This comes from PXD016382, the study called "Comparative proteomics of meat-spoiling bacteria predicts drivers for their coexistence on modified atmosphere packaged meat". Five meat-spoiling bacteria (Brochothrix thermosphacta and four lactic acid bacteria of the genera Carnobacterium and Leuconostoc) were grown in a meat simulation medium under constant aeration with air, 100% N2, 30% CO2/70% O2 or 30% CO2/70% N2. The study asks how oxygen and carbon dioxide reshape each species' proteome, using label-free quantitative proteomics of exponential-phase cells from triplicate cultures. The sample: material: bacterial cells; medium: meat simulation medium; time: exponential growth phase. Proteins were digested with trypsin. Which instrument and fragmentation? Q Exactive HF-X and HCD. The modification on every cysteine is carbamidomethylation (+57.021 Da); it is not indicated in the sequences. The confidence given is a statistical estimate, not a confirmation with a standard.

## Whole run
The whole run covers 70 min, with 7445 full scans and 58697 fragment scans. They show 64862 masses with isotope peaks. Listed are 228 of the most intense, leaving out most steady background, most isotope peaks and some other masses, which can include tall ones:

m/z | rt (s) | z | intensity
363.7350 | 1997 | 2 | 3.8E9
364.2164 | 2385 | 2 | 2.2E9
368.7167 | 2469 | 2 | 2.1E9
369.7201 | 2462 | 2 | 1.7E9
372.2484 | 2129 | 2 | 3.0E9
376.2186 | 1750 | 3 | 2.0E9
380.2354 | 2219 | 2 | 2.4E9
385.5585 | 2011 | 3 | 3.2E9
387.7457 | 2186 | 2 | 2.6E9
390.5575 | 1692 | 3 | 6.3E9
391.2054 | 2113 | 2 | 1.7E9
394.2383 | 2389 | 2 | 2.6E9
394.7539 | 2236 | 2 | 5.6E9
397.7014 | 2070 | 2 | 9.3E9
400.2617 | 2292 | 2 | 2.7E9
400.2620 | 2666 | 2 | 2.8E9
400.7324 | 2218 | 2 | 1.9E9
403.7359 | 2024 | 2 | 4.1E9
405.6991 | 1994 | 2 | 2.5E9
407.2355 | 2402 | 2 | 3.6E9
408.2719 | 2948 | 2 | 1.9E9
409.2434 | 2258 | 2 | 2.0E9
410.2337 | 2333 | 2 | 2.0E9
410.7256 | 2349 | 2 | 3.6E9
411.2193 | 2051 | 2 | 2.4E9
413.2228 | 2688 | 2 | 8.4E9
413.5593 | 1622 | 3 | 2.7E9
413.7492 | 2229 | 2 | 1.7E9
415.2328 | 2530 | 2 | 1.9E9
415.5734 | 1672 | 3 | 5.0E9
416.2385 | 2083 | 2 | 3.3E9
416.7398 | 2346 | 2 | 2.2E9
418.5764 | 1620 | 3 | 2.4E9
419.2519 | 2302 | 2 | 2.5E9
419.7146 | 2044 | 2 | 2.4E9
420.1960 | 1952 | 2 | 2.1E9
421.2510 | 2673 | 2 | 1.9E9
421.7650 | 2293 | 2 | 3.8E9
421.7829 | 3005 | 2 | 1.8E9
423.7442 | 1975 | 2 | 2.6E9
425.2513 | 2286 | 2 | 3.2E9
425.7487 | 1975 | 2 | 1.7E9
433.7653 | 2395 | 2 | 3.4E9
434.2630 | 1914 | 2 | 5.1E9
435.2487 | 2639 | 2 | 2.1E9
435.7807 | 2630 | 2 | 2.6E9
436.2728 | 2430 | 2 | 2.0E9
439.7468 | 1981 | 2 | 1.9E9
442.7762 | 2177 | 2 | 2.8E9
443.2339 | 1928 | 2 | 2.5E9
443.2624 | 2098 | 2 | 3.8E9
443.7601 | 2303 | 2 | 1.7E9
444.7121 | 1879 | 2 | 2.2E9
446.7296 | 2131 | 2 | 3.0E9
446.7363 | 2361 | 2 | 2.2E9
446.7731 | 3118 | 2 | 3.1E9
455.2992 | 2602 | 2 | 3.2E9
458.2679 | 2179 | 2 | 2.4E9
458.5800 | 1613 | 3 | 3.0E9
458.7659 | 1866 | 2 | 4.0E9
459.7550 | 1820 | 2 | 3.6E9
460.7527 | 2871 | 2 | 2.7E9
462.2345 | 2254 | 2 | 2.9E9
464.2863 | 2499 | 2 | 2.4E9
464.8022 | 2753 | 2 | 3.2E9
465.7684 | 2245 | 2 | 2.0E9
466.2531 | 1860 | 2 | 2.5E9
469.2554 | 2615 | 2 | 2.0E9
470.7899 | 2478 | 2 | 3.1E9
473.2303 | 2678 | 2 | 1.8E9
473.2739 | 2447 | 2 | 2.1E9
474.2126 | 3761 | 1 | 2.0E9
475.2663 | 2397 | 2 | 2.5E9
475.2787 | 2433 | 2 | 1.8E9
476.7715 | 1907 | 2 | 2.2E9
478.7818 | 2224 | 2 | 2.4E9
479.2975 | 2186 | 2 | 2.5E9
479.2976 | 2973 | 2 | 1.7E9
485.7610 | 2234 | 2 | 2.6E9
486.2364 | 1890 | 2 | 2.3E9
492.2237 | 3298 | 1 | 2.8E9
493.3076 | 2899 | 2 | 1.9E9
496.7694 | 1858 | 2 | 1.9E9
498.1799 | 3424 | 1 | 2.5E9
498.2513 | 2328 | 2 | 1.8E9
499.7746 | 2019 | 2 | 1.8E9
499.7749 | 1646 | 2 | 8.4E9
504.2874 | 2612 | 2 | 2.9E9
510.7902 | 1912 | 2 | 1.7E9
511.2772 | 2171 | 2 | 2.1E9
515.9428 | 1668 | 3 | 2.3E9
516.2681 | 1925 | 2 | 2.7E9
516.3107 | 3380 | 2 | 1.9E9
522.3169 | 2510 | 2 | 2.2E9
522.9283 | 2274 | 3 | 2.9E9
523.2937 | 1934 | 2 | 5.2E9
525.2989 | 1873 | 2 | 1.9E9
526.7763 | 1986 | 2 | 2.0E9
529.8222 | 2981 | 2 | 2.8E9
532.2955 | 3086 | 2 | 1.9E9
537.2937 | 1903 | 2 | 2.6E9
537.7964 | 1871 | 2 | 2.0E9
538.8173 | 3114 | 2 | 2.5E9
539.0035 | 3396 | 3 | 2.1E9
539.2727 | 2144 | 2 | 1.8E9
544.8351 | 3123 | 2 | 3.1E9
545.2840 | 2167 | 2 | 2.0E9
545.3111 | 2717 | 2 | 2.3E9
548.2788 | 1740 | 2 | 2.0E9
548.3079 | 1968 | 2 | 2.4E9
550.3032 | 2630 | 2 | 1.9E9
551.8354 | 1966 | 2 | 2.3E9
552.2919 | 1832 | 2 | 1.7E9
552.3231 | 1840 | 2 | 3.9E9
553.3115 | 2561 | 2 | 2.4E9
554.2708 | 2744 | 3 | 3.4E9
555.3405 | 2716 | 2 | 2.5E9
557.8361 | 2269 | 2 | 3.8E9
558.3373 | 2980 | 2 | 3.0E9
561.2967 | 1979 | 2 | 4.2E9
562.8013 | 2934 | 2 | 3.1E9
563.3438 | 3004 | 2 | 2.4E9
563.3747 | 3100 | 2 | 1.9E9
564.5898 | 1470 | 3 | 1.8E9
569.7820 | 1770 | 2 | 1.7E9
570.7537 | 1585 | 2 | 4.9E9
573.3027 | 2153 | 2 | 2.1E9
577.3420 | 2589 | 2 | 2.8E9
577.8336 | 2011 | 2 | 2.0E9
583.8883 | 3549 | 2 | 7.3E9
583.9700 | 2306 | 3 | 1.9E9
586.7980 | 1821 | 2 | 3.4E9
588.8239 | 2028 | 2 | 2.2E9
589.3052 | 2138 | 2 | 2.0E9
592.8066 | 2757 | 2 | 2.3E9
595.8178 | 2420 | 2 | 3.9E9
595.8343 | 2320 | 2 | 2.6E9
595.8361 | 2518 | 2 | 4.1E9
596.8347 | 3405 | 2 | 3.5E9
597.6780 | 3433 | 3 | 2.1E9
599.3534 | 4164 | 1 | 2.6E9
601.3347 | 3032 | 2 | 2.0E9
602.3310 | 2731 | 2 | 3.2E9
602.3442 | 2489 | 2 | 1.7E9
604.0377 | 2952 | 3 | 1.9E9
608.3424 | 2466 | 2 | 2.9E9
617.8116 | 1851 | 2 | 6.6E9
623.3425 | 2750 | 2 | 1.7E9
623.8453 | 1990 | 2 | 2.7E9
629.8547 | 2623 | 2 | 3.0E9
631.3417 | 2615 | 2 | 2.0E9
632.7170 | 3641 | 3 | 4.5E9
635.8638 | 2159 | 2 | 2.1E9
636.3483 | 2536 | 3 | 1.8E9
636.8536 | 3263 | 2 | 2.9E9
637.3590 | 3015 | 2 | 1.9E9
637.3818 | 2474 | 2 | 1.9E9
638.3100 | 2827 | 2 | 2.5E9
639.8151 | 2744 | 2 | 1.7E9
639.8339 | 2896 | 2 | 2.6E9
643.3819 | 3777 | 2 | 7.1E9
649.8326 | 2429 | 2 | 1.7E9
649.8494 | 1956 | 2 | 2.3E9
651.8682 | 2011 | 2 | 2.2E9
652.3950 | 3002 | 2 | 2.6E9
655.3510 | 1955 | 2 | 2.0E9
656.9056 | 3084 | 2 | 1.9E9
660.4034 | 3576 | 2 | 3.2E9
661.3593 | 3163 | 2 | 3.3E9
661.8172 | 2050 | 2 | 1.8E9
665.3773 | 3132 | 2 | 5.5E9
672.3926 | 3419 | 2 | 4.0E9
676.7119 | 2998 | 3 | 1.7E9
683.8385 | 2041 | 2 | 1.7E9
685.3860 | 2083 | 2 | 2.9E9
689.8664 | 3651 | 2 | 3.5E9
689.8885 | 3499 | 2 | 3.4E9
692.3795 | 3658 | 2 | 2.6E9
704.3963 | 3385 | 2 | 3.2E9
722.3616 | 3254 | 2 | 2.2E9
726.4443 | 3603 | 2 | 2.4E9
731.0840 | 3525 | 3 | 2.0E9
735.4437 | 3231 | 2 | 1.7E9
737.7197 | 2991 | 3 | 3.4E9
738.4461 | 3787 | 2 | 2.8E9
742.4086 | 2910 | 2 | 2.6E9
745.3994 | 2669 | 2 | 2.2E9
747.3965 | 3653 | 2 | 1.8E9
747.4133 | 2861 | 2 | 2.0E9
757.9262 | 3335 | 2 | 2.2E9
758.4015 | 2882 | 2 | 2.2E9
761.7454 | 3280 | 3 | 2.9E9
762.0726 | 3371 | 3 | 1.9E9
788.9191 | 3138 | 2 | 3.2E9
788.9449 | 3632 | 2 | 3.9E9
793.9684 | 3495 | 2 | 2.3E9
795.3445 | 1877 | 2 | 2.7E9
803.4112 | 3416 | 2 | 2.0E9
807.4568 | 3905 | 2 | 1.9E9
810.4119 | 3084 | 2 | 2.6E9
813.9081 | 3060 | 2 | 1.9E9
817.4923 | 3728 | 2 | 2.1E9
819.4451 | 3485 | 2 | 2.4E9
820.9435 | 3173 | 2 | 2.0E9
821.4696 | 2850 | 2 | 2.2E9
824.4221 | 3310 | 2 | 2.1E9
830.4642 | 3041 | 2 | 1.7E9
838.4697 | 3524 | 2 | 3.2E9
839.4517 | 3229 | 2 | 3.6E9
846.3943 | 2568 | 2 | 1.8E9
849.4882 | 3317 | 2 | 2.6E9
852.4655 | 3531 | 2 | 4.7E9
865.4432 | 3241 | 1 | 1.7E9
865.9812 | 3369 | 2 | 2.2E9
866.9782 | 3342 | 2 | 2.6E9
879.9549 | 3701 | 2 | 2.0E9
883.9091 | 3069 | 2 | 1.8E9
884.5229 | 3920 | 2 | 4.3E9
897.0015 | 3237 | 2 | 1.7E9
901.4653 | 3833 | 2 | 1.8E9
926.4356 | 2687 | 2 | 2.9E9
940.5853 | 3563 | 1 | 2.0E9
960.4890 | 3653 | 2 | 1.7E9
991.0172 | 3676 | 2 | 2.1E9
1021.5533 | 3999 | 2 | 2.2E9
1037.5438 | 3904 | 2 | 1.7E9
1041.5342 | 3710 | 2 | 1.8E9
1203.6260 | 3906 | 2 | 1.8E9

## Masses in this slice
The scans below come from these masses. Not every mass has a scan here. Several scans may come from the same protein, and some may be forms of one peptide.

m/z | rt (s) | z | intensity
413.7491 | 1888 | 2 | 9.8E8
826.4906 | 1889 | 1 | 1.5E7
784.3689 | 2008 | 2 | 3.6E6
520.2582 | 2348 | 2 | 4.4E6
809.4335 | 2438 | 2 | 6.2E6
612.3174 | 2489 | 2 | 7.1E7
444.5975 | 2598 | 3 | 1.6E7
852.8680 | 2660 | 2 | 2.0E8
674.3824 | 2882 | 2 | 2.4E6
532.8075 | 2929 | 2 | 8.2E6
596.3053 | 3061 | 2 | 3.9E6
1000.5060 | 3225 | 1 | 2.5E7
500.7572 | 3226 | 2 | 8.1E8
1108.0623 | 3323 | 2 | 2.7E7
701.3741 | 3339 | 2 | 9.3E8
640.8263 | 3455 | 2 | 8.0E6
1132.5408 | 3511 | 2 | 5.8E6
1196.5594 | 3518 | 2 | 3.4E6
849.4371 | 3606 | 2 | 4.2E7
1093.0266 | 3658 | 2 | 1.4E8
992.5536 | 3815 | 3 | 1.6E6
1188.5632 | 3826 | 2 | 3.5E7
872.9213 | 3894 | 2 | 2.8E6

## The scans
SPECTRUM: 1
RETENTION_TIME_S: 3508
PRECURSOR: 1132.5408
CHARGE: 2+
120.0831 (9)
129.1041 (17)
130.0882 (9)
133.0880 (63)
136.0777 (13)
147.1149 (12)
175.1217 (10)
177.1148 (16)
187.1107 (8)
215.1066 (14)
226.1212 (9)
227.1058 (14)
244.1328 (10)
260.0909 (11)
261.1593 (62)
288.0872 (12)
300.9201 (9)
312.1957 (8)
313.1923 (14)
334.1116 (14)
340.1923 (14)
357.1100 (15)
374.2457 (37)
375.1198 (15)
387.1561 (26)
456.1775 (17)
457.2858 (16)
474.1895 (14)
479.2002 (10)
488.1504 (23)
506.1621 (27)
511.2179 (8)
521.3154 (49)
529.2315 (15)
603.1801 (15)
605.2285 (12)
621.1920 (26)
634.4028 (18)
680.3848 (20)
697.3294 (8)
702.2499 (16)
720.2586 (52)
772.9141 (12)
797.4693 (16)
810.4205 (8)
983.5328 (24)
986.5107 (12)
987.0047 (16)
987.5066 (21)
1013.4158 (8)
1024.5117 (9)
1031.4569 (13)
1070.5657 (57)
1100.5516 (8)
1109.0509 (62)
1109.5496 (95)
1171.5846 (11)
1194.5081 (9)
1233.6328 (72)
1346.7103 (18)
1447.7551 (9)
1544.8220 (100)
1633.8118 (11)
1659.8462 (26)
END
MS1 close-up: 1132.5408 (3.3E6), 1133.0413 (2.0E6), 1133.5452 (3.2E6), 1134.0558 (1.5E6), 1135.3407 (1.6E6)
Leading candidate: VDGDSMDPTLYSGEYLFINK
Est. probability: 99%
Close rivals: none in contention
Fragment ions: y13 = 1544.8220; y10 = 1233.6328; y2 = 261.1593; y9 = 1070.5657; b7 = 720.2586; y4 = 521.3154; y3 = 374.2457; b4 = 387.1561; y14 = 1659.8462; y8 = 983.5328; y5 = 634.4028; y11 = 1346.7103; b5-H2O = 456.1775; y1-H2O = 129.1041; y6 = 797.4693; b7-H2O = 702.2499; int DGDS = 375.1198; int DSM = 334.1116; b2 = 215.1066; b5 = 474.1895; immonium Y = 136.0777; b10 = 1031.4569; y1 = 147.1149; b6 = 605.2285; y13++ = 772.9141; int DGD = 288.0872; int GDS = 260.0909; a3 = 244.1328; y12 = 1447.7551; b11 = 1194.5081; immonium F = 120.0831; y1-NH3 = 130.0882; a2 = 187.1107; int PTL = 312.1957

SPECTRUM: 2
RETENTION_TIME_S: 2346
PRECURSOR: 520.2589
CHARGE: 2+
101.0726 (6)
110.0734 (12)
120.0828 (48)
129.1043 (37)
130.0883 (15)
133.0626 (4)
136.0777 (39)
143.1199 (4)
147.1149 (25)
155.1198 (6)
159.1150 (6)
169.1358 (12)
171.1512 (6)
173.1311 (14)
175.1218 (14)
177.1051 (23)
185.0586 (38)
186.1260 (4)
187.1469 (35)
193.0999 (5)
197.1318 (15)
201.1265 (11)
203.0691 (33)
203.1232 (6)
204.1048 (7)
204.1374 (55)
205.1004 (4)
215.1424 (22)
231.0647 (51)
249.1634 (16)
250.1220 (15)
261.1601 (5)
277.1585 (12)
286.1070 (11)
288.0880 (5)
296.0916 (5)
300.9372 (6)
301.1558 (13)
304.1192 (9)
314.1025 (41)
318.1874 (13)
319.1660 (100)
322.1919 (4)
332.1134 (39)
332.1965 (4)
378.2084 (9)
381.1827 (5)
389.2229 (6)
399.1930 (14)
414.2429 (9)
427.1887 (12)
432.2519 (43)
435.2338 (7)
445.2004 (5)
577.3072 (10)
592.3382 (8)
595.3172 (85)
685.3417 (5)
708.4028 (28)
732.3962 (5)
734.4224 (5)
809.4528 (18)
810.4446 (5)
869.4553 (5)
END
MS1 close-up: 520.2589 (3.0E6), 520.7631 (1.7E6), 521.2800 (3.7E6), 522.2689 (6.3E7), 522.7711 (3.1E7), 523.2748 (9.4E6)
Leading candidate: DDTLYIN(deam)GK
Est. probability: 99%
Close rivals: none in contention
Fragment ions: y3 = 319.1660; y5 = 595.3172; y2 = 204.1374; b2 = 231.0647; y4 = 432.2519; b3-H2O = 314.1025; immonium Y = 136.0777; b3 = 332.1134; y1-H2O = 129.1043; int TL-CO = 187.1469; a2 = 203.0691; y6 = 708.4028; y1 = 147.1149; int TL = 215.1424; y7 = 809.4528; int LY-CO = 249.1634; y1-NH3 = 130.0883; int TL-H2O = 197.1318; y3-H2O = 301.1558; b4-H2O = 427.1887; int LY = 277.1585; int TLY = 378.2084; a3 = 304.1192; y4-H2O = 414.2429; b4 = 445.2004; y2-H2O = 186.1260

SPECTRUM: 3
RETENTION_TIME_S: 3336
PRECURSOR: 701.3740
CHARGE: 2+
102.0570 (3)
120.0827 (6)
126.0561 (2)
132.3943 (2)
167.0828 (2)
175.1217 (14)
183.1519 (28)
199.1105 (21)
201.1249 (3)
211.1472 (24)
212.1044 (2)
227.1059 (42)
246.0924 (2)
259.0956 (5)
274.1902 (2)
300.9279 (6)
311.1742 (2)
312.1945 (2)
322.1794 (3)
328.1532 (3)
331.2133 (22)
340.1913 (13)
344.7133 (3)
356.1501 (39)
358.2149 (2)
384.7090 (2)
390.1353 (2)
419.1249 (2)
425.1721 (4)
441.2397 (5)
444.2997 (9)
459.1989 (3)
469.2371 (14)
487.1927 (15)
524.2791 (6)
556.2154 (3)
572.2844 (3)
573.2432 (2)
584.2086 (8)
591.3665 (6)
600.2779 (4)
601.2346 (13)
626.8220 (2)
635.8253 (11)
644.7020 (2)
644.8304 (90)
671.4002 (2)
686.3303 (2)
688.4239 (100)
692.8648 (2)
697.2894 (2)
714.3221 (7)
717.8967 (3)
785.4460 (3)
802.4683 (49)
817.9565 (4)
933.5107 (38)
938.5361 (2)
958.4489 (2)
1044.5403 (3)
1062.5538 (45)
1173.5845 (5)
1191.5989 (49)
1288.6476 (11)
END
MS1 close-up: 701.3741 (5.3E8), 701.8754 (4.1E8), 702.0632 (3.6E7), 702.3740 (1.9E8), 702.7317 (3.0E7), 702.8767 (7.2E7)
Leading candidate: LPEEMNPFLGVR
Est. probability: 99%
Close rivals: none in contention
Fragment ions: y6 = 688.4239; y11++ = 644.8304; y10 = 1191.5989; y7 = 802.4683; y9 = 1062.5538; int PE = 227.1059; int PEE = 356.1501; y8 = 933.5107; a2 = 183.1519; b2 = 211.1472; y3 = 331.2133; int PE-CO = 199.1105; int PEEM = 487.1927; y1 = 175.1217; b4 = 469.2371; b3 = 340.1913; int PEEMN = 601.2346; y11 = 1288.6476; y11-H2O++ = 635.8253; y4 = 444.2997; b6 = 714.3221; y5 = 591.3665; immonium F = 120.0827; y10-H2O = 1173.5845; int EE = 259.0956; a4 = 441.2397; b5 = 600.2779; immonium E = 102.0570; y9-H2O = 1044.5403; b3-H2O = 322.1794; a5 = 572.2844; y6++ = 344.7133; y7-NH3 = 785.4460; y2 = 274.1902; int NP = 212.1044; int MN = 246.0924; a6 = 686.3303; y6-NH3 = 671.4002; b8 = 958.4489; a3 = 312.1945; int EEM = 390.1353; precursor-NH3++ = 692.8648; int PFL = 358.2149; b6-NH3 = 697.2894

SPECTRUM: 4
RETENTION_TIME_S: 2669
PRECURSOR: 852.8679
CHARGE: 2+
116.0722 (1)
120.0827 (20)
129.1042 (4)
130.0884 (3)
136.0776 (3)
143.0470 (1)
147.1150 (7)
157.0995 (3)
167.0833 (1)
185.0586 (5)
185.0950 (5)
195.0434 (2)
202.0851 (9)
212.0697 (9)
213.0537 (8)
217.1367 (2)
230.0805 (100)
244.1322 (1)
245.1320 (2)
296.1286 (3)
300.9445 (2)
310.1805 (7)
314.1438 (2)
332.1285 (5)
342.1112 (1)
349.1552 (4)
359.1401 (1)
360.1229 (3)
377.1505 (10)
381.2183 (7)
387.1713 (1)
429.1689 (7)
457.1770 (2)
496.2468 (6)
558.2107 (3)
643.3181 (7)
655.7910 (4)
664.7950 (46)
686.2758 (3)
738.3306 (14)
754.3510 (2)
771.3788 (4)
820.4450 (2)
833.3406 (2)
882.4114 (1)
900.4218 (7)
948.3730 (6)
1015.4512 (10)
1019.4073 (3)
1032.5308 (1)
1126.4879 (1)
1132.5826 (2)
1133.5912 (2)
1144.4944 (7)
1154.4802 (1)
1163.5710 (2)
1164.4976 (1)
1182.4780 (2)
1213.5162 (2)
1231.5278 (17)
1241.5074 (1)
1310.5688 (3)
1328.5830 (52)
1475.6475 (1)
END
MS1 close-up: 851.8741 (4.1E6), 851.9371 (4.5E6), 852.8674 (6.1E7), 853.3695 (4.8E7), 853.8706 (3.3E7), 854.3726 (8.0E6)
Leading candidate: DNFPSEDEQFDAYK
Est. probability: 99%
Close rivals: none in contention
Fragment ions: b2 = 230.0805; y11 = 1328.5830; y11++ = 664.7950; immonium F = 120.0827; y10 = 1231.5278; y12++ = 738.3306; b3 = 377.1505; y8 = 1015.4512; b2-H2O = 212.0697; a2 = 202.0851; b2-NH3 = 213.0537; y1 = 147.1150; y3 = 381.2183; y9 = 1144.4944; y2 = 310.1805; int PSED = 429.1689; y5 = 643.3181; y7 = 900.4218; y4 = 496.2468; int PS = 185.0950; a3 = 349.1552; y6 = 771.3788; y11-H2O++ = 655.7910; y1-H2O = 129.1042; int PS-CO = 157.0995; y1-NH3 = 130.0884; immonium Y = 136.0776; int PSEDEQ = 686.2758; b3-NH3 = 360.1229; int PSEDE = 558.2107; y11-H2O = 1310.5688; int FP-CO = 217.1367; int FP = 245.1320; b4-NH3 = 457.1770; y10-H2O = 1213.5162; y6-NH3 = 754.3510; b3-H2O = 359.1401; y12 = 1475.6475; int PS-H2O = 167.0833; y9-H2O = 1126.4879; y7-H2O = 882.4114

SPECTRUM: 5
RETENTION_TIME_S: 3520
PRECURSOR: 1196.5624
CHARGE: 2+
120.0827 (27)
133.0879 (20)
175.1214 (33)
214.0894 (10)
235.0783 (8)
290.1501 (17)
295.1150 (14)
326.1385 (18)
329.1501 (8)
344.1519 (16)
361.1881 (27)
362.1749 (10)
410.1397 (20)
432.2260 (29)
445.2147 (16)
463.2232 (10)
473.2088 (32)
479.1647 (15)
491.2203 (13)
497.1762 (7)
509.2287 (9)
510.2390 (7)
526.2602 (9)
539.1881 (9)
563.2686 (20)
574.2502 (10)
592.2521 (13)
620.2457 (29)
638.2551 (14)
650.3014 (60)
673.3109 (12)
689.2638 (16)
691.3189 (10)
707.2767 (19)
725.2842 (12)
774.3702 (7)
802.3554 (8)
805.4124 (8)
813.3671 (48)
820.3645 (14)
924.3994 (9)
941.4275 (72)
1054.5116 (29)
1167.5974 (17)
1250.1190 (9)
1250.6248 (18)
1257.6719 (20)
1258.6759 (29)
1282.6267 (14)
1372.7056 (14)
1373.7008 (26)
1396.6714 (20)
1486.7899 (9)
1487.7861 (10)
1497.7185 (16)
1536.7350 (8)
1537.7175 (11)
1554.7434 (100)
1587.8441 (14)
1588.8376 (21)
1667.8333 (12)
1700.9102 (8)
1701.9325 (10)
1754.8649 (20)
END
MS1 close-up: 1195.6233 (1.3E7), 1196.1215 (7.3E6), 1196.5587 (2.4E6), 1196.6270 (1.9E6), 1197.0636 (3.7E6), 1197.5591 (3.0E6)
Leading candidate: EVDFM(ox)SIGTNDLIQYSMAADR
Est. probability: 99%
Close rivals: none in contention
Fragment ions: y14 = 1554.7434; y8 = 941.4275; y6 = 650.3014; y7 = 813.3671; y1 = 175.1214; b4-H2O = 473.2088; y4 = 432.2260; y9 = 1054.5116; b5-H2O = 620.2457; immonium F = 120.0827; y3 = 361.1881; y16 = 1754.8649; y12 = 1396.6714; y5 = 563.2686; b6-H2O = 707.2767; b3-H2O = 326.1385; y10 = 1167.5974; y2 = 290.1501; b3 = 344.1519; y13 = 1497.7185; y11 = 1282.6267; b5 = 638.2551; b7-H2O = 820.3645; int FM(ox) = 295.1150; b4 = 491.2203; b6 = 725.2842; y15 = 1667.8333; y14-NH3 = 1537.7175; int VDF = 362.1749; a4 = 463.2232; y8-NH3 = 924.3994; y14-H2O = 1536.7350; int M(ox)S = 235.0783; int DFM(ox)S = 497.1762

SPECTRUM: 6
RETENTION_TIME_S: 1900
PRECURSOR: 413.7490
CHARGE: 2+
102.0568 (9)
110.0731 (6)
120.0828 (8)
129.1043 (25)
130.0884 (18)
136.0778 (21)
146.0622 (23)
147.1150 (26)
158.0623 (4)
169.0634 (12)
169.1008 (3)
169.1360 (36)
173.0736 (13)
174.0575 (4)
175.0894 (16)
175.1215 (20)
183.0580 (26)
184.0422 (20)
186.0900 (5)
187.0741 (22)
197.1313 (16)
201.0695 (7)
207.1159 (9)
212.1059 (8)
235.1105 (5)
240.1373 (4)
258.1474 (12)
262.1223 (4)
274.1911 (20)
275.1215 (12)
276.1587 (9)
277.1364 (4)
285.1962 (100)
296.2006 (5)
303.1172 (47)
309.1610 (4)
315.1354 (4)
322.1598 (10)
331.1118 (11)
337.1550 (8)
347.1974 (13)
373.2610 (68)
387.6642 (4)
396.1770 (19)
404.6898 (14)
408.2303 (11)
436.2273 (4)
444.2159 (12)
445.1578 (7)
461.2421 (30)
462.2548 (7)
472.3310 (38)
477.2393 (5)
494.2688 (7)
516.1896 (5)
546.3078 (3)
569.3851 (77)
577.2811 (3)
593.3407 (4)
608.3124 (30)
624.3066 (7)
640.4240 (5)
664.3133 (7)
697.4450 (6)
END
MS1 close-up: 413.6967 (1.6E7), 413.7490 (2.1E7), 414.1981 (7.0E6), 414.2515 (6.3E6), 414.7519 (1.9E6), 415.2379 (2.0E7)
Leading candidate: EGAPVVVR
Est. probability: 99%
Close rivals: none in contention
Fragment ions: y5++ = 285.1962; y5 = 569.3851; y3 = 373.2610; y4 = 472.3310; b2 = 187.0741; y2 = 274.1911; y1 = 175.1215; b2-H2O = 169.0634; a1 = 102.0568; b4-H2O = 337.1550; y7 = 697.4450; y6 = 640.4240; int PVV = 296.2006; b5-H2O = 436.2273

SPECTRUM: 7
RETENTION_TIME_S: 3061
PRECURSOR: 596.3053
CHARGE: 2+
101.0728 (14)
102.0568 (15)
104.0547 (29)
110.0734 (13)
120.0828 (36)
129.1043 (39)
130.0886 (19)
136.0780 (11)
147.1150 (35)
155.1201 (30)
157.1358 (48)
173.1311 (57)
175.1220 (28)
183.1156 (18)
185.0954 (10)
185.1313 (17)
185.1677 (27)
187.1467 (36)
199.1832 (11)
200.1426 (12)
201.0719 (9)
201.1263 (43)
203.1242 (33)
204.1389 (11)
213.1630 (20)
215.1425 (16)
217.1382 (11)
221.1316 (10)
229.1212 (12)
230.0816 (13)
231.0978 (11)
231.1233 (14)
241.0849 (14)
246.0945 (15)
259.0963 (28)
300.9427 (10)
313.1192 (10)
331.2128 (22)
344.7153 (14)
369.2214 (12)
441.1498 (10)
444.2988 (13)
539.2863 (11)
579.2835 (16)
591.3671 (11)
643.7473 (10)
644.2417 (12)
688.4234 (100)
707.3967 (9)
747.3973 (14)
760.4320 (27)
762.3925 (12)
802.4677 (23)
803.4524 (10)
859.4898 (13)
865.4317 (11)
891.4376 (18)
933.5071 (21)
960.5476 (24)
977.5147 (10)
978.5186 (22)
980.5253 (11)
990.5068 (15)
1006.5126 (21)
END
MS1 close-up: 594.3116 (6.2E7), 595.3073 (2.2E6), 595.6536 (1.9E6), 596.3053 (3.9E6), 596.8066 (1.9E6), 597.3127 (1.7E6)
Against scan 3, this peptide measures about 210.14 Da lighter. Shared peaks include scan 3's y1, y3, y4, y5, y6, y6++, y7 and y8. Moved by the same mass: scan 3's b4 to 259.0963 (b2 here).
Leading candidate: EEMNPFLGVR
Est. probability: 99%
Close rivals: none in contention
Fragment ions: y6 = 688.4234; immonium F = 120.0828; immonium M = 104.0547; b2 = 259.0963; y1 = 175.1220; y7 = 802.4677; y3 = 331.2128; y8 = 933.5071; a1 = 102.0568; y6++ = 344.7153; b2-H2O = 241.0849; y4 = 444.2988; y5 = 591.3671; a2 = 231.0978

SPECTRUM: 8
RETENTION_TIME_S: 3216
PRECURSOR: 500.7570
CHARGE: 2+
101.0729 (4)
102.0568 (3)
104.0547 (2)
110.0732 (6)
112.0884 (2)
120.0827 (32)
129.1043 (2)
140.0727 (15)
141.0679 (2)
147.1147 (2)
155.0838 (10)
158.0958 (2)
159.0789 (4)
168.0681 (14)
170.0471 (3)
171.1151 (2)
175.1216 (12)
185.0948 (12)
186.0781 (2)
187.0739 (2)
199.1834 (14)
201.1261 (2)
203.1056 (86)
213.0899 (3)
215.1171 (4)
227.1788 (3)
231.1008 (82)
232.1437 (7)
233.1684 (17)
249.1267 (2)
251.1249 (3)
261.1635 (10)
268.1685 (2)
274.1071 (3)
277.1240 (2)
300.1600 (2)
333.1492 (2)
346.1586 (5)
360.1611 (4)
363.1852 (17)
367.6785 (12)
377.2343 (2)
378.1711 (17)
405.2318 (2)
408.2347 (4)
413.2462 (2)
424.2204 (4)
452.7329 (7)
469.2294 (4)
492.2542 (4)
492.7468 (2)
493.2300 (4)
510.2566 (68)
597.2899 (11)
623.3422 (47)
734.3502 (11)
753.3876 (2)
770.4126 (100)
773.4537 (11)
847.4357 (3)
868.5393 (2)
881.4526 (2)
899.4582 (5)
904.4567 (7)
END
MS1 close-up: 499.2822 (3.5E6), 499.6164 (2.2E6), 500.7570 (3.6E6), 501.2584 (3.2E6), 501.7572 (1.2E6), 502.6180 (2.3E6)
Leading candidate: TEFLFMGR
Est. probability: 99%
Close rivals: none in contention
Fragment ions: y6 = 770.4126; a2 = 203.1056; b2 = 231.1008; y4 = 510.2566; y5 = 623.3422; immonium F = 120.0827; b3 = 378.1711; y3 = 363.1852; int FL-CO = 233.1684; y1 = 175.1216; int FL = 261.1635; y2 = 232.1437; y3-NH3 = 346.1586; y7 = 899.4582; int FLF = 408.2347; y4-NH3 = 493.2300; y2-NH3 = 215.1171; b3-H2O = 360.1611; b2-H2O = 213.0899; immonium E = 102.0568; y1-NH3 = 158.0958; int EF-CO = 249.1267; y7-H2O = 881.4526; int EF = 277.1240; immonium M = 104.0547; y6-NH3 = 753.3876; immonium R-NH3 = 112.0884

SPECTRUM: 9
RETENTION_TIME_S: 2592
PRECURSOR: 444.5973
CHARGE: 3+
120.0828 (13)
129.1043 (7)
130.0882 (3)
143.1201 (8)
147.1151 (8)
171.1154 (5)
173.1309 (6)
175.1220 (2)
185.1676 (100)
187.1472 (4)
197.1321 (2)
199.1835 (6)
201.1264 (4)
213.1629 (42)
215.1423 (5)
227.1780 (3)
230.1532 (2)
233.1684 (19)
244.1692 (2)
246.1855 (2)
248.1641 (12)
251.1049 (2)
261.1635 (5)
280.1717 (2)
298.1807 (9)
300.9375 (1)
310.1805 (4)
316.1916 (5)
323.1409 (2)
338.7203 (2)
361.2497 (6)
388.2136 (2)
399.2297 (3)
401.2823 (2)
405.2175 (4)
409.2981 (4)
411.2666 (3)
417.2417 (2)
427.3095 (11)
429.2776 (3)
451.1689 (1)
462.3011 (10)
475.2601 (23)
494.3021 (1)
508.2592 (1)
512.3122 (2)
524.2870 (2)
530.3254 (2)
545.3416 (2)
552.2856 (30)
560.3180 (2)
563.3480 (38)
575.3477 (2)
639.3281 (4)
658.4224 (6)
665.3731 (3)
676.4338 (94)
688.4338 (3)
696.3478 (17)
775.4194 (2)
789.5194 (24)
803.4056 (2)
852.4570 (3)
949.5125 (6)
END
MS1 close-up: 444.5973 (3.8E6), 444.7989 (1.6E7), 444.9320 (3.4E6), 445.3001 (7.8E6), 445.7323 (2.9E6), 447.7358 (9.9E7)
Leading candidate: VIGLPGDKLEYK
Est. probability: 90%
Close rivals: none in contention
Fragment ions: a2 = 185.1676; b2 = 213.1629; y8++ = 475.2601; y1 = 147.1151; y1-H2O = 129.1043; y8 = 949.5125; y2 = 310.1805; y1-NH3 = 130.0882; y7 = 852.4570; y10++ = 560.3180

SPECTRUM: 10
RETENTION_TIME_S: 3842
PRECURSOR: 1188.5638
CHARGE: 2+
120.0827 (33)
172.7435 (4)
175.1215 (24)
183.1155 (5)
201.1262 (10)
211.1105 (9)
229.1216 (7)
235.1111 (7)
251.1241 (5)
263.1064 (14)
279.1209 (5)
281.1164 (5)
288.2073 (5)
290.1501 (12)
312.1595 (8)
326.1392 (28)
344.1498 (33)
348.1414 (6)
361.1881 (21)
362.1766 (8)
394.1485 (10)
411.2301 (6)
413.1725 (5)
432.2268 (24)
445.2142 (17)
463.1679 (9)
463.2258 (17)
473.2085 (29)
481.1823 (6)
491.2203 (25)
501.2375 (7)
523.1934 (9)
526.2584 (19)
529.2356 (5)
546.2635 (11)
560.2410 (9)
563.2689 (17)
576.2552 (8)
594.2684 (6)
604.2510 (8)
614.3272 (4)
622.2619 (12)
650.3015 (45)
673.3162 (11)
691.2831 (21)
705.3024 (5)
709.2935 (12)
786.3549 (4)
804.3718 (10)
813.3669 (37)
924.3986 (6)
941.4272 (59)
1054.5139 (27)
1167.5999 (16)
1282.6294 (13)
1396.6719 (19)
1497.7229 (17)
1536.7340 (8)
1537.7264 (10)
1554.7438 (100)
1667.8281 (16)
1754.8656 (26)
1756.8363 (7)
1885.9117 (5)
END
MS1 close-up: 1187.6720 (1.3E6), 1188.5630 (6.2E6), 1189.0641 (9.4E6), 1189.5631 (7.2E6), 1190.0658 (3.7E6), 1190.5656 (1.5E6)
Against scan 5, this peptide measures about 16.00 Da lighter. Recurring here: scan 5's y9, y10, y11, y12, y13, y14, y15 and y16. Moved by the same mass: that scan's b5 to 622.2619, b6 to 709.2935.
Leading candidate: EVDFMSIGTNDLIQYSMAADR
Est. probability: 99%
Close rivals: none in contention
Fragment ions: y14 = 1554.7438; y8 = 941.4272; y6 = 650.3015; y7 = 813.3669; immonium F = 120.0827; b3 = 344.1498; b4-H2O = 473.2085; b3-H2O = 326.1392; y9 = 1054.5139; y16 = 1754.8656; b4 = 491.2203; y1 = 175.1215; y4 = 432.2268; b6-H2O = 691.2831; y3 = 361.1881; y12 = 1396.6719; y13 = 1497.7229; a4 = 463.2258; y5 = 563.2689; y10 = 1167.5999; y15 = 1667.8281; int DF = 263.1064; y11 = 1282.6294; y2 = 290.1501; b5 = 622.2619; b6 = 709.2935; y14-NH3 = 1537.7264; b7-H2O = 804.3718; int DFM = 394.1485; a2 = 201.1262; b2-H2O = 211.1105; int VDF = 362.1766; y14-H2O = 1536.7340; b5-H2O = 604.2510; int DF-CO = 235.1111; b2 = 229.1216; int DFMS = 481.1823; y8-NH3 = 924.3986; a5 = 594.2684; int FM = 279.1209; y17 = 1885.9117; int FM-CO = 251.1241

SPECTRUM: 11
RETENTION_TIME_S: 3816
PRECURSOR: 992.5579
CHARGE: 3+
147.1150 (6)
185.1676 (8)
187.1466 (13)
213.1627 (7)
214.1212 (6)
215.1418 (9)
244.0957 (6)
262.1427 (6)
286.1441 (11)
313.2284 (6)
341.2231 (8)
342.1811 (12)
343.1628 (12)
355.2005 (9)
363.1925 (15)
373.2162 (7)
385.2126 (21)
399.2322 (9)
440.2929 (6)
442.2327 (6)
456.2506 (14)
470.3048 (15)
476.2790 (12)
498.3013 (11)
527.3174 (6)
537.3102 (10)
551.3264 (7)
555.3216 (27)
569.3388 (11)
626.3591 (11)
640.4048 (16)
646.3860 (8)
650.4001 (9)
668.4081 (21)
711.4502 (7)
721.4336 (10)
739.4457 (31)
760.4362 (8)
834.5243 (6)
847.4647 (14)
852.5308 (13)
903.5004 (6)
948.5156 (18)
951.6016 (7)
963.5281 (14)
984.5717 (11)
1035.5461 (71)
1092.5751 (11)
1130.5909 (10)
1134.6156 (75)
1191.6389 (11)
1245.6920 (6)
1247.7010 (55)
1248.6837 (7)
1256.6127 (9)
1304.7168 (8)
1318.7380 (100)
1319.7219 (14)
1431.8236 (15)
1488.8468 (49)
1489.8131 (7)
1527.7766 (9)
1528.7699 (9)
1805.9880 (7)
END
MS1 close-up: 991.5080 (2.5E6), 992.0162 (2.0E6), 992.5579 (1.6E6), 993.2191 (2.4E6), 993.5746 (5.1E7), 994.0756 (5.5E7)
Leading candidate: TLTGIAASDGIAVGPAYLLVEPDLSFEKK
Est. probability: 90%
Close rivals: none in contention
Fragment ions: y8 = 963.5281; a2 = 187.1466; y10 = 1191.6389; y9 = 1092.5751; b4-H2O = 355.2005; b2 = 215.1418; y11 = 1304.7168; y16 = 1805.9880; b4 = 373.2162; y4 = 551.3264; y16++ = 903.5004; y1 = 147.1150

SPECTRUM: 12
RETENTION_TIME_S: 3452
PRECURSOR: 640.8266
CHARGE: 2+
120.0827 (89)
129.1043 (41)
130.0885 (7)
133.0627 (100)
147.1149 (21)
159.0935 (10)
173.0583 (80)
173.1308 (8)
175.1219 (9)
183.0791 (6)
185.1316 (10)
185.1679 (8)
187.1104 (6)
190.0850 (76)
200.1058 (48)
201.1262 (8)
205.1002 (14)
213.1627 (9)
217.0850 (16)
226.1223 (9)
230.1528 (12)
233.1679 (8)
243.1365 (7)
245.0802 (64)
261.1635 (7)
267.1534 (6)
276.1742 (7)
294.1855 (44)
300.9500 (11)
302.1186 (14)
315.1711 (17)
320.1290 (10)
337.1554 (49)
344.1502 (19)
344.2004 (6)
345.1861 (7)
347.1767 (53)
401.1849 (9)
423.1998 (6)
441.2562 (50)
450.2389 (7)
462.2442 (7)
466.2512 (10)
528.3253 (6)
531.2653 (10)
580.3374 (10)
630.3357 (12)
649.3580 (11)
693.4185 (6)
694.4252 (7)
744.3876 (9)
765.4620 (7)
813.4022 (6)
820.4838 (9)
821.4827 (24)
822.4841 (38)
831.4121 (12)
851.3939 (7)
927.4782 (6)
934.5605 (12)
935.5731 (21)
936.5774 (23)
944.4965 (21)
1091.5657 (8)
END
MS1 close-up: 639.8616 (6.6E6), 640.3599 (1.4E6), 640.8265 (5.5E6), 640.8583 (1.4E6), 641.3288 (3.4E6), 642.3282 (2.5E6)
Leading candidate: TKDWVNSLFGN
Est. probability: 99%
Close rivals: none in contention
Fragment ions: y1 = 133.0627; immonium F = 120.0827; y2-NH3 = 173.0583; y2 = 190.0850; y3 = 337.1554; b8 = 944.4965; int NSL = 315.1711; b7 = 831.4121; b2 = 230.1528; b5 = 630.3357; immonium W = 159.0935; b4 = 531.2653; y3-NH3 = 320.1290; int DWV = 401.1849; b9 = 1091.5657; int NSLF = 462.2442; y4 = 450.2389; b7-H2O = 813.4022; b8-NH3 = 927.4782

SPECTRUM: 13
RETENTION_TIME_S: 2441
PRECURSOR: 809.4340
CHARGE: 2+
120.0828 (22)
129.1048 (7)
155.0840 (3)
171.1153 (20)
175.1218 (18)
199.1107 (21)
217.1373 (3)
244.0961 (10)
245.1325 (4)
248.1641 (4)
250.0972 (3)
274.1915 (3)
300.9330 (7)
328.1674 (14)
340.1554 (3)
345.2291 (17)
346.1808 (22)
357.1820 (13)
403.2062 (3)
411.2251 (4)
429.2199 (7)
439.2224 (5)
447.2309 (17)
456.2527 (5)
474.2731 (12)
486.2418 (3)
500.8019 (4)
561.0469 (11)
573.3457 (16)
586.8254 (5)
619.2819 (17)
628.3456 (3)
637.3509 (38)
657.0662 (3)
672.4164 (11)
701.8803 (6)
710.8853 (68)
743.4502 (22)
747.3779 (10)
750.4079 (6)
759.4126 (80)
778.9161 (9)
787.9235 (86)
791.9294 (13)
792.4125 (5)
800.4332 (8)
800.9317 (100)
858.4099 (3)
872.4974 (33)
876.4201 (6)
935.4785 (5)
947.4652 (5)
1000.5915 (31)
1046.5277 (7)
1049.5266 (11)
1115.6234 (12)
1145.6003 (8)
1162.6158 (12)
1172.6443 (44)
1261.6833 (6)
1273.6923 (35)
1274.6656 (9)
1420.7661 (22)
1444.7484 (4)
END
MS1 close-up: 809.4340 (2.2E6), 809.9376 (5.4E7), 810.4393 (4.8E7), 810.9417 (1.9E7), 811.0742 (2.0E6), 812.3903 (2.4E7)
Leading candidate: QDIVLNTQEETVTK
Est. probability: 90%
Close rivals: none in contention
Fragment ions: b3 = 357.1820; y10 = 1162.6158; y9 = 1049.5266; b2 = 244.0961; precursor-H2O++ = 800.4332; y1-H2O = 129.1048; y11 = 1261.6833; b4 = 456.2527; b4-NH3 = 439.2224; y8 = 935.4785; y2 = 248.1641; b3-NH3 = 340.1554
Probable co-eluting peptide: TPFTGDKEAVVEAVR, 2+, precursor 809.93. Ions: y1 = 175.1218; b2 = 199.1107; y2 = 274.1915; y3 = 345.2291; b3 = 346.1808; b4 = 447.2309; y4 = 474.2731; y5 = 573.3457; b6 = 619.2819; y6 = 672.4164; y7 = 743.4502; b7 = 747.3779; y8 = 872.4974; b8 = 876.4201; b9 = 947.4652; y9 = 1000.5915; b10 = 1046.5277; y10 = 1115.6234; b11 = 1145.6003; y11 = 1172.6443; y12 = 1273.6923; y13 = 1420.7661; b14 = 1444.7484

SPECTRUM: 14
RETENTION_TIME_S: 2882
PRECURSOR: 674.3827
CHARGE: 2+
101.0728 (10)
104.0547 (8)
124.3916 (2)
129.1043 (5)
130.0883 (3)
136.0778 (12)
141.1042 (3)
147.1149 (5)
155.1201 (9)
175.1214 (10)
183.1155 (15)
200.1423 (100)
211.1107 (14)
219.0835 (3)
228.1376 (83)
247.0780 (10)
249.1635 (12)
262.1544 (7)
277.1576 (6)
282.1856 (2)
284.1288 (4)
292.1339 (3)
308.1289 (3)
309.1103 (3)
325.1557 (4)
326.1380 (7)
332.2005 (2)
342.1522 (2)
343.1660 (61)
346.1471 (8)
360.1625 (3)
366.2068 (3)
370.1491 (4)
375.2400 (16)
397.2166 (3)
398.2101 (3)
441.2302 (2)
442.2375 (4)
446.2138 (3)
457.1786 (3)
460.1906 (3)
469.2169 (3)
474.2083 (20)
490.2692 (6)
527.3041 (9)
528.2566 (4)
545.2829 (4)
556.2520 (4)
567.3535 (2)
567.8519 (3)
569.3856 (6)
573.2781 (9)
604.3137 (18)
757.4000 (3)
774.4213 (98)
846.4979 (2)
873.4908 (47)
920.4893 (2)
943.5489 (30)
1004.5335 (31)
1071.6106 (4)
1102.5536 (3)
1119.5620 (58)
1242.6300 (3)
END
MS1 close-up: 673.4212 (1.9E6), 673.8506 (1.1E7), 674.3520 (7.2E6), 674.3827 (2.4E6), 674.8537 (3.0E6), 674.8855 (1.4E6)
Leading candidate: LYQPYNPAILR
Est. probability: 60%
Close rivals: none in contention
Fragment ions: y8 = 943.5489; a2 = 249.1635; immonium Y = 136.0778; y1 = 175.1214; immonium Q = 101.0728; b2 = 277.1576; y5 = 569.3856; y9 = 1071.6106; y7 = 846.4979

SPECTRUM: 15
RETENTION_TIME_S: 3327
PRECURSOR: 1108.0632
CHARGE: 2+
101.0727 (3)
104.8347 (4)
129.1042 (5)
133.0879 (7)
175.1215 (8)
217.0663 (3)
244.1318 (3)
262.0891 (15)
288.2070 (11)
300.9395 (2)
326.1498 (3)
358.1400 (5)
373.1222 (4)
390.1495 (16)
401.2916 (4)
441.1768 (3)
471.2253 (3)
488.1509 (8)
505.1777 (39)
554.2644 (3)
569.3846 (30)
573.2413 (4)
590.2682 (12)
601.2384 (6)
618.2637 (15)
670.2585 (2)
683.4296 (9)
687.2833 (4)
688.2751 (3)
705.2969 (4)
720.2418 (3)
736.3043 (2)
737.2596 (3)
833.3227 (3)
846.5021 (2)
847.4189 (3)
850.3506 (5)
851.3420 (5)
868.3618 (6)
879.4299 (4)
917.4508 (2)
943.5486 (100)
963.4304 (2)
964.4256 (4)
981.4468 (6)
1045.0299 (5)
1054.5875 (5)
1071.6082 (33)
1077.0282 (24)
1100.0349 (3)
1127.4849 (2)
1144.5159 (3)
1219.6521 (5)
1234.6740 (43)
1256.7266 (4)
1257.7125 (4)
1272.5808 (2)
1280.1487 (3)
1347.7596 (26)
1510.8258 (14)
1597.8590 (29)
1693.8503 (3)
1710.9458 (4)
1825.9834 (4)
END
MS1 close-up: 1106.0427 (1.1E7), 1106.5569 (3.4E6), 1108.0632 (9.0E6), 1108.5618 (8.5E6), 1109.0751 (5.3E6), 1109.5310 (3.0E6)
Leading candidate: M(ox)NQDISYLYQPYNPAILR
Est. probability: 99%
Close rivals: none in contention
Fragment ions: y8 = 943.5486; y10 = 1234.6740; b4 = 505.1777; y9 = 1071.6082; y5 = 569.3846; y13 = 1597.8590; y11 = 1347.7596; b3 = 390.1495; b5 = 618.2637; b2 = 262.0891; y12 = 1510.8258; a5 = 590.2682; y2 = 288.2070; y6 = 683.4296; b4-NH3 = 488.1509; y1 = 175.1215; b5-NH3 = 601.2384; b8 = 981.4468; b7 = 868.3618; y9-NH3 = 1054.5875; b7-H2O = 850.3506; b7-NH3 = 851.3420; int NQD = 358.1400; b6-H2O = 687.2833; b6 = 705.2969; b3-NH3 = 373.1222; y14 = 1710.9458; b8-NH3 = 964.4256; y15 = 1825.9834; y3 = 401.2916; b4-CH4SO = 441.1768; b9 = 1144.5159; b3-CH4SO = 326.1498; b6-NH3 = 688.2751; int NQDI = 471.2253; b5-CH4SO = 554.2644; immonium Q = 101.0727; y7 = 846.5021; b9-NH3 = 1127.4849; b10 = 1272.5808; b8-H2O = 963.4304; b8-CH4SO = 917.4508

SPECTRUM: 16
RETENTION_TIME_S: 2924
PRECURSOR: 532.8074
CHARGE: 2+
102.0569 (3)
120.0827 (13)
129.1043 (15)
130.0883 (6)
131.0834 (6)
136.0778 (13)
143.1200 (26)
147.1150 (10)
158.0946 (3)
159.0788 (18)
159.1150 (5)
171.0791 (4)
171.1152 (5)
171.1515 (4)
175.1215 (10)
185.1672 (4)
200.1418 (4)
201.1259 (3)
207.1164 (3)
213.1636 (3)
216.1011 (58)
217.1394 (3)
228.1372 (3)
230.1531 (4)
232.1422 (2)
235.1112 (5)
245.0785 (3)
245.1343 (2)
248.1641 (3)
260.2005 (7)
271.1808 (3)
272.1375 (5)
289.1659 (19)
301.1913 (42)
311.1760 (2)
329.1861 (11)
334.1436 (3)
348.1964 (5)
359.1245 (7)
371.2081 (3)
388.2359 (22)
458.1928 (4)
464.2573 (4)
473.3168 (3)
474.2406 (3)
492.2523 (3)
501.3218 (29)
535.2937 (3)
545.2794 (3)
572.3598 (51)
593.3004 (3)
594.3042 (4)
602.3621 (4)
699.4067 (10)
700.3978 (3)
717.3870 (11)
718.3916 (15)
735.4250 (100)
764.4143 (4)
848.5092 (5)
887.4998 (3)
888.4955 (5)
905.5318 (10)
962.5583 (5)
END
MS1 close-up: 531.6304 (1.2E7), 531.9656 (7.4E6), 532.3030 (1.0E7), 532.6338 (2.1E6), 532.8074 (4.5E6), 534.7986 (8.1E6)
Leading candidate: TGGIYALVGGR as its M+1 isotope
Est. probability: 99%
Close rivals: none in contention
Fragment ions: y7 = 735.4250; b3 = 216.1011; y6 = 572.3598; a4 = 301.1913; y5 = 501.3218; int GI-CO = 143.1200; y4 = 388.2359; y3 = 289.1659; b2 = 159.0788; y7-NH3 = 718.3916; immonium Y = 136.0778; b4 = 329.1861; y1 = 175.1215; y9 = 905.5318; a2 = 131.0834; int GI = 171.1152; y8 = 848.5092; y10 = 962.5583; y3-NH3 = 272.1375; int IYA = 348.1964; int YA = 235.1112; a5 = 464.2573; int LV-CO = 185.1672; b6-H2O = 545.2794; y4-NH3 = 371.2081; int LV = 213.1636; int YA-CO = 207.1164; y1-NH3 = 158.0946; int GGI = 228.1372; b5 = 492.2523; b5-H2O = 474.2406; b4-H2O = 311.1760; y2 = 232.1422

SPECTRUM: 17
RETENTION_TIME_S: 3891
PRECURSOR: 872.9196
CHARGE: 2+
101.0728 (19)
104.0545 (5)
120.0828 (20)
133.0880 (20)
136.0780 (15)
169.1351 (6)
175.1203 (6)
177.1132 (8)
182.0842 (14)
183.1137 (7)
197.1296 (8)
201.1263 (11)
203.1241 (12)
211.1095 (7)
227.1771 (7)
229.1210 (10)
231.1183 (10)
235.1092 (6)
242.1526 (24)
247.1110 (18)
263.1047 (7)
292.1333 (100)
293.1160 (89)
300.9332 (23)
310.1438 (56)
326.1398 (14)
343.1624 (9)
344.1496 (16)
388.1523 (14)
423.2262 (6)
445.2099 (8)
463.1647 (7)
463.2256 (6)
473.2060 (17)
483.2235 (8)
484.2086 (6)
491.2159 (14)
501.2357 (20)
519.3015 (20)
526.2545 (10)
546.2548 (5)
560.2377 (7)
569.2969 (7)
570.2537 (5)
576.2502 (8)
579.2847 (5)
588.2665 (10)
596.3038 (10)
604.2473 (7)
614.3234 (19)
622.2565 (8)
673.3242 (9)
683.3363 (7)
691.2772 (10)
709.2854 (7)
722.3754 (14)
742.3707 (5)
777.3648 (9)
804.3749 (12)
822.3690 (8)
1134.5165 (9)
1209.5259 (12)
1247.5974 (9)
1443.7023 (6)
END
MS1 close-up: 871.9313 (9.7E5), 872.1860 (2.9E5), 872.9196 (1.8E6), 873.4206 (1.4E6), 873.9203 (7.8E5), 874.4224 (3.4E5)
Against scan 10, the neutral mass is about 631.29 Da lighter. The peaks in common include scan 10's b2, b3, b4, b5 and b6. Shifted by that mass: scan 10's y7 to 182.0842 (y1 here), y8 to 310.1438 (y2 here), y9 to 423.2262 (y3 here).
Leading candidate: EVDFMSIGTNDLIQY
Est. probability: 99%
Close rivals: none in contention
Fragment ions: y2-H2O = 292.1333; y2-NH3 = 293.1160; y2 = 310.1438; int IQ = 242.1526; immonium F = 120.0828; immonium Q = 101.0728; b4-H2O = 473.2060; b3 = 344.1496; immonium Y = 136.0780; b4 = 491.2159; int GTND = 388.1523; b3-H2O = 326.1398; y1 = 182.0842; b7-H2O = 804.3749; b11 = 1209.5259; a2 = 201.1263; b2 = 229.1210; b6-H2O = 691.2772; int NDL = 343.1624; b5 = 622.2565; b7 = 822.3690; b2-H2O = 211.1095; b6 = 709.2854; int DF = 263.1047; b5-H2O = 604.2473; int LI = 227.1771; y3 = 423.2262; a4 = 463.2256; int DF-CO = 235.1092; immonium M = 104.0545

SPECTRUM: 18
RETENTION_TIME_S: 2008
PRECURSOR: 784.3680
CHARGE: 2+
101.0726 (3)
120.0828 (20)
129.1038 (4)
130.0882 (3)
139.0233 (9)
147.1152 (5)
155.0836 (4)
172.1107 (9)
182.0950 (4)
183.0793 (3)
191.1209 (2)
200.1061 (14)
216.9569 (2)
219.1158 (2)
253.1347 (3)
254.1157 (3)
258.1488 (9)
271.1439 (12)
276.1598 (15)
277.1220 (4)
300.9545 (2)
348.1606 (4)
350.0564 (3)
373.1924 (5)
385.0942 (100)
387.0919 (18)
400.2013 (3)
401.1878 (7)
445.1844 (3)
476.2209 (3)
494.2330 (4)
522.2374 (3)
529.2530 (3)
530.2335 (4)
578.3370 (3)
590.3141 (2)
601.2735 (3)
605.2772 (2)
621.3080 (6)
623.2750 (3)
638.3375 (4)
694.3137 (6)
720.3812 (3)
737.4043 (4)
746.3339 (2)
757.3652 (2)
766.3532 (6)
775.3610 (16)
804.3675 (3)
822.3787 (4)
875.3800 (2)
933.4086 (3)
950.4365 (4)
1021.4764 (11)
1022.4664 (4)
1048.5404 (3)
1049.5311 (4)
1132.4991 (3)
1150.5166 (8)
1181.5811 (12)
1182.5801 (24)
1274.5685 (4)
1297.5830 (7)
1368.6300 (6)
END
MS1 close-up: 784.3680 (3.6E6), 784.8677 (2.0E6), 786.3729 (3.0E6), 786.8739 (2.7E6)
Leading candidate: QAAFEAQQAEW(diox)EK
Est. probability: 90%
Close rivals: none in contention
Fragment ions: immonium F = 120.0828; precursor-H2O++ = 775.3610; y2 = 276.1598; b2 = 200.1061; b3 = 271.1439; y8 = 1021.4764; y2-H2O = 258.1488; a2 = 172.1107; y9 = 1150.5166; y10 = 1297.5830; b4-NH3 = 401.1878; y11 = 1368.6300; y5 = 694.3137; y1 = 147.1152; b5-NH3 = 530.2335; y1-H2O = 129.1038; int FE = 277.1220; y3 = 494.2330; y7 = 950.4365; y6 = 822.3787; b11-H2O = 1274.5685; b2-H2O = 182.0950; int AFE = 348.1606; b3-NH3 = 254.1157; b2-NH3 = 183.0793; a1 = 101.0726; y4 = 623.2750; b3-H2O = 253.1347; b5-H2O = 529.2530; y7-NH3 = 933.4086; b4-H2O = 400.2013; y1-NH3 = 130.0882; y3-H2O = 476.2209; y9-H2O = 1132.4991; y6-H2O = 804.3675; b6-NH3 = 601.2735; int AF-CO = 191.1209; int AF = 219.1158

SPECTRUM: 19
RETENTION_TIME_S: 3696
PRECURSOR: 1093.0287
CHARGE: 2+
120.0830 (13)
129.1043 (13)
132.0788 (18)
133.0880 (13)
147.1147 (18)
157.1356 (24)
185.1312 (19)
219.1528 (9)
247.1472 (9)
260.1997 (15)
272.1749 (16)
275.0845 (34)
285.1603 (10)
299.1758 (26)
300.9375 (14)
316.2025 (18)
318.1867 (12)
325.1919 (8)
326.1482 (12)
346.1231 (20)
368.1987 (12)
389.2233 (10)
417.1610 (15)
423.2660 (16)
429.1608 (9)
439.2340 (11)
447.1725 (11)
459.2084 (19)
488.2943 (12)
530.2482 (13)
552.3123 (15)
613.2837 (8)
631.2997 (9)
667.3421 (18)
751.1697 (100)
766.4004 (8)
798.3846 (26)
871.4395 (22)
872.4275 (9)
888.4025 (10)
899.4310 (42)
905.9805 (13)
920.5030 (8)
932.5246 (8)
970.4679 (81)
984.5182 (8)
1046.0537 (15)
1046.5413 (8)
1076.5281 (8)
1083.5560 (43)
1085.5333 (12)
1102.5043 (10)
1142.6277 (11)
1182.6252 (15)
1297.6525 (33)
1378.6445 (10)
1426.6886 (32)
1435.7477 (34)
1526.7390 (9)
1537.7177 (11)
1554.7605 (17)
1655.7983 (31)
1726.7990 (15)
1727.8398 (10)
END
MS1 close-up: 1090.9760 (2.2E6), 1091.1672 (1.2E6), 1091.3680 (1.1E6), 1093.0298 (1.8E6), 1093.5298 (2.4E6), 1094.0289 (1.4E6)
Leading candidate: AINCATQEDVIATMDEYLK
Est. probability: 99%
Close rivals: none in contention
Fragment ions: y8 = 970.4679; y9 = 1083.5560; y7 = 899.4310; int NC = 275.0845; y11 = 1297.6525; y12 = 1426.6886; y14 = 1655.7983; y6 = 798.3846; b3 = 299.1758; a2 = 157.1356; int NCA = 346.1231; b2 = 185.1312; b4 = 459.2084; y1 = 147.1147; y5 = 667.3421; y13 = 1554.7605; y3 = 423.2660; y4 = 552.3123; y10 = 1182.6252; y2 = 260.1997; y1-H2O = 129.1043; b5 = 530.2482; y13-NH3 = 1537.7177; int NCAT = 447.1725; b10 = 1102.5043; b8 = 888.4025; b6 = 631.2997; b6-H2O = 613.2837

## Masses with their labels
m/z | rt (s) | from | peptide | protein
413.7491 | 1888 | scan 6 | EGAPVVVR | ptsI
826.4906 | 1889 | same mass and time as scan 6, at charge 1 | EGAPVVVR | ptsI
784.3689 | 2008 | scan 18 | QAAFEAQQAEW(diox)EK | ptsI
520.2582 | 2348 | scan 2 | DDTLYIN(deam)GK | lepB
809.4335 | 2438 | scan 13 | QDIVLNTQEETVTK | Penicillin-binding protein (A0A1D2LJQ6)
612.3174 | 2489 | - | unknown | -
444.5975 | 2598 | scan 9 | VIGLPGDKLEYK | lepB
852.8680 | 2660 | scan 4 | DNFPSEDEQFDAYK | ptsI
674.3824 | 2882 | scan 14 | LYQPYNPAILR (uncertain) | ptsI, if the peptide is right
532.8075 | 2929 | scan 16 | TGGIYALVGGR as its M+1 isotope | Penicillin-binding protein (A0A1D2LJQ6)
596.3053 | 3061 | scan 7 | EEMNPFLGVR | ptsI
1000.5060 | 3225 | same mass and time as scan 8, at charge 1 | TEFLFMGR | ptsI
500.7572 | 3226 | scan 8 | TEFLFMGR | ptsI
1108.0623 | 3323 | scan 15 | M(ox)NQDISYLYQPYNPAILR | ptsI
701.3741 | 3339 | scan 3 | LPEEMNPFLGVR | ptsI
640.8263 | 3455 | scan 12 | TKDWVNSLFGN | Penicillin-binding protein (A0A1D2LJQ6)
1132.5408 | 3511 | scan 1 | VDGDSMDPTLYSGEYLFINK | lepB
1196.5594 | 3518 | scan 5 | EVDFM(ox)SIGTNDLIQYSMAADR | ptsI
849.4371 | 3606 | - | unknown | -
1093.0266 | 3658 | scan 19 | AINCATQEDVIATMDEYLK | ptsI
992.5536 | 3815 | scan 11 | TLTGIAASDGIAVGPAYLLVEPDLSFEKK | ptsI
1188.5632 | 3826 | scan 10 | EVDFMSIGTNDLIQYSMAADR | ptsI
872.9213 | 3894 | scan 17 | EVDFMSIGTNDLIQY | ptsI

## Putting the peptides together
- Scans 1, 2 and 9: 3 peptides of Signal peptidase I (lepB, A0A1D2KW30). These scans cover residues 35-54 and 80-100 of its 168 residues.
- Scans 3, 4, 5, 6, 7, 8, 10, 11, 15, 17, 18 and 19: 11 peptides of Phosphoenolpyruvate-protein phosphotransferase (ptsI, A0A2X0QXN3). These scans cover residues 5-33, 244-256, 298-319, 327-334, 349-360, 447-485 and 554-572 of its 572 residues. Scan 14 may belong here too.
- Scans 12, 13 and 16: 3 peptides of Penicillin-binding protein (CNY62_03345, A0A1D2LJQ6). These scans cover residues 268-281, 355-365 and 689-699 of its 699 residues.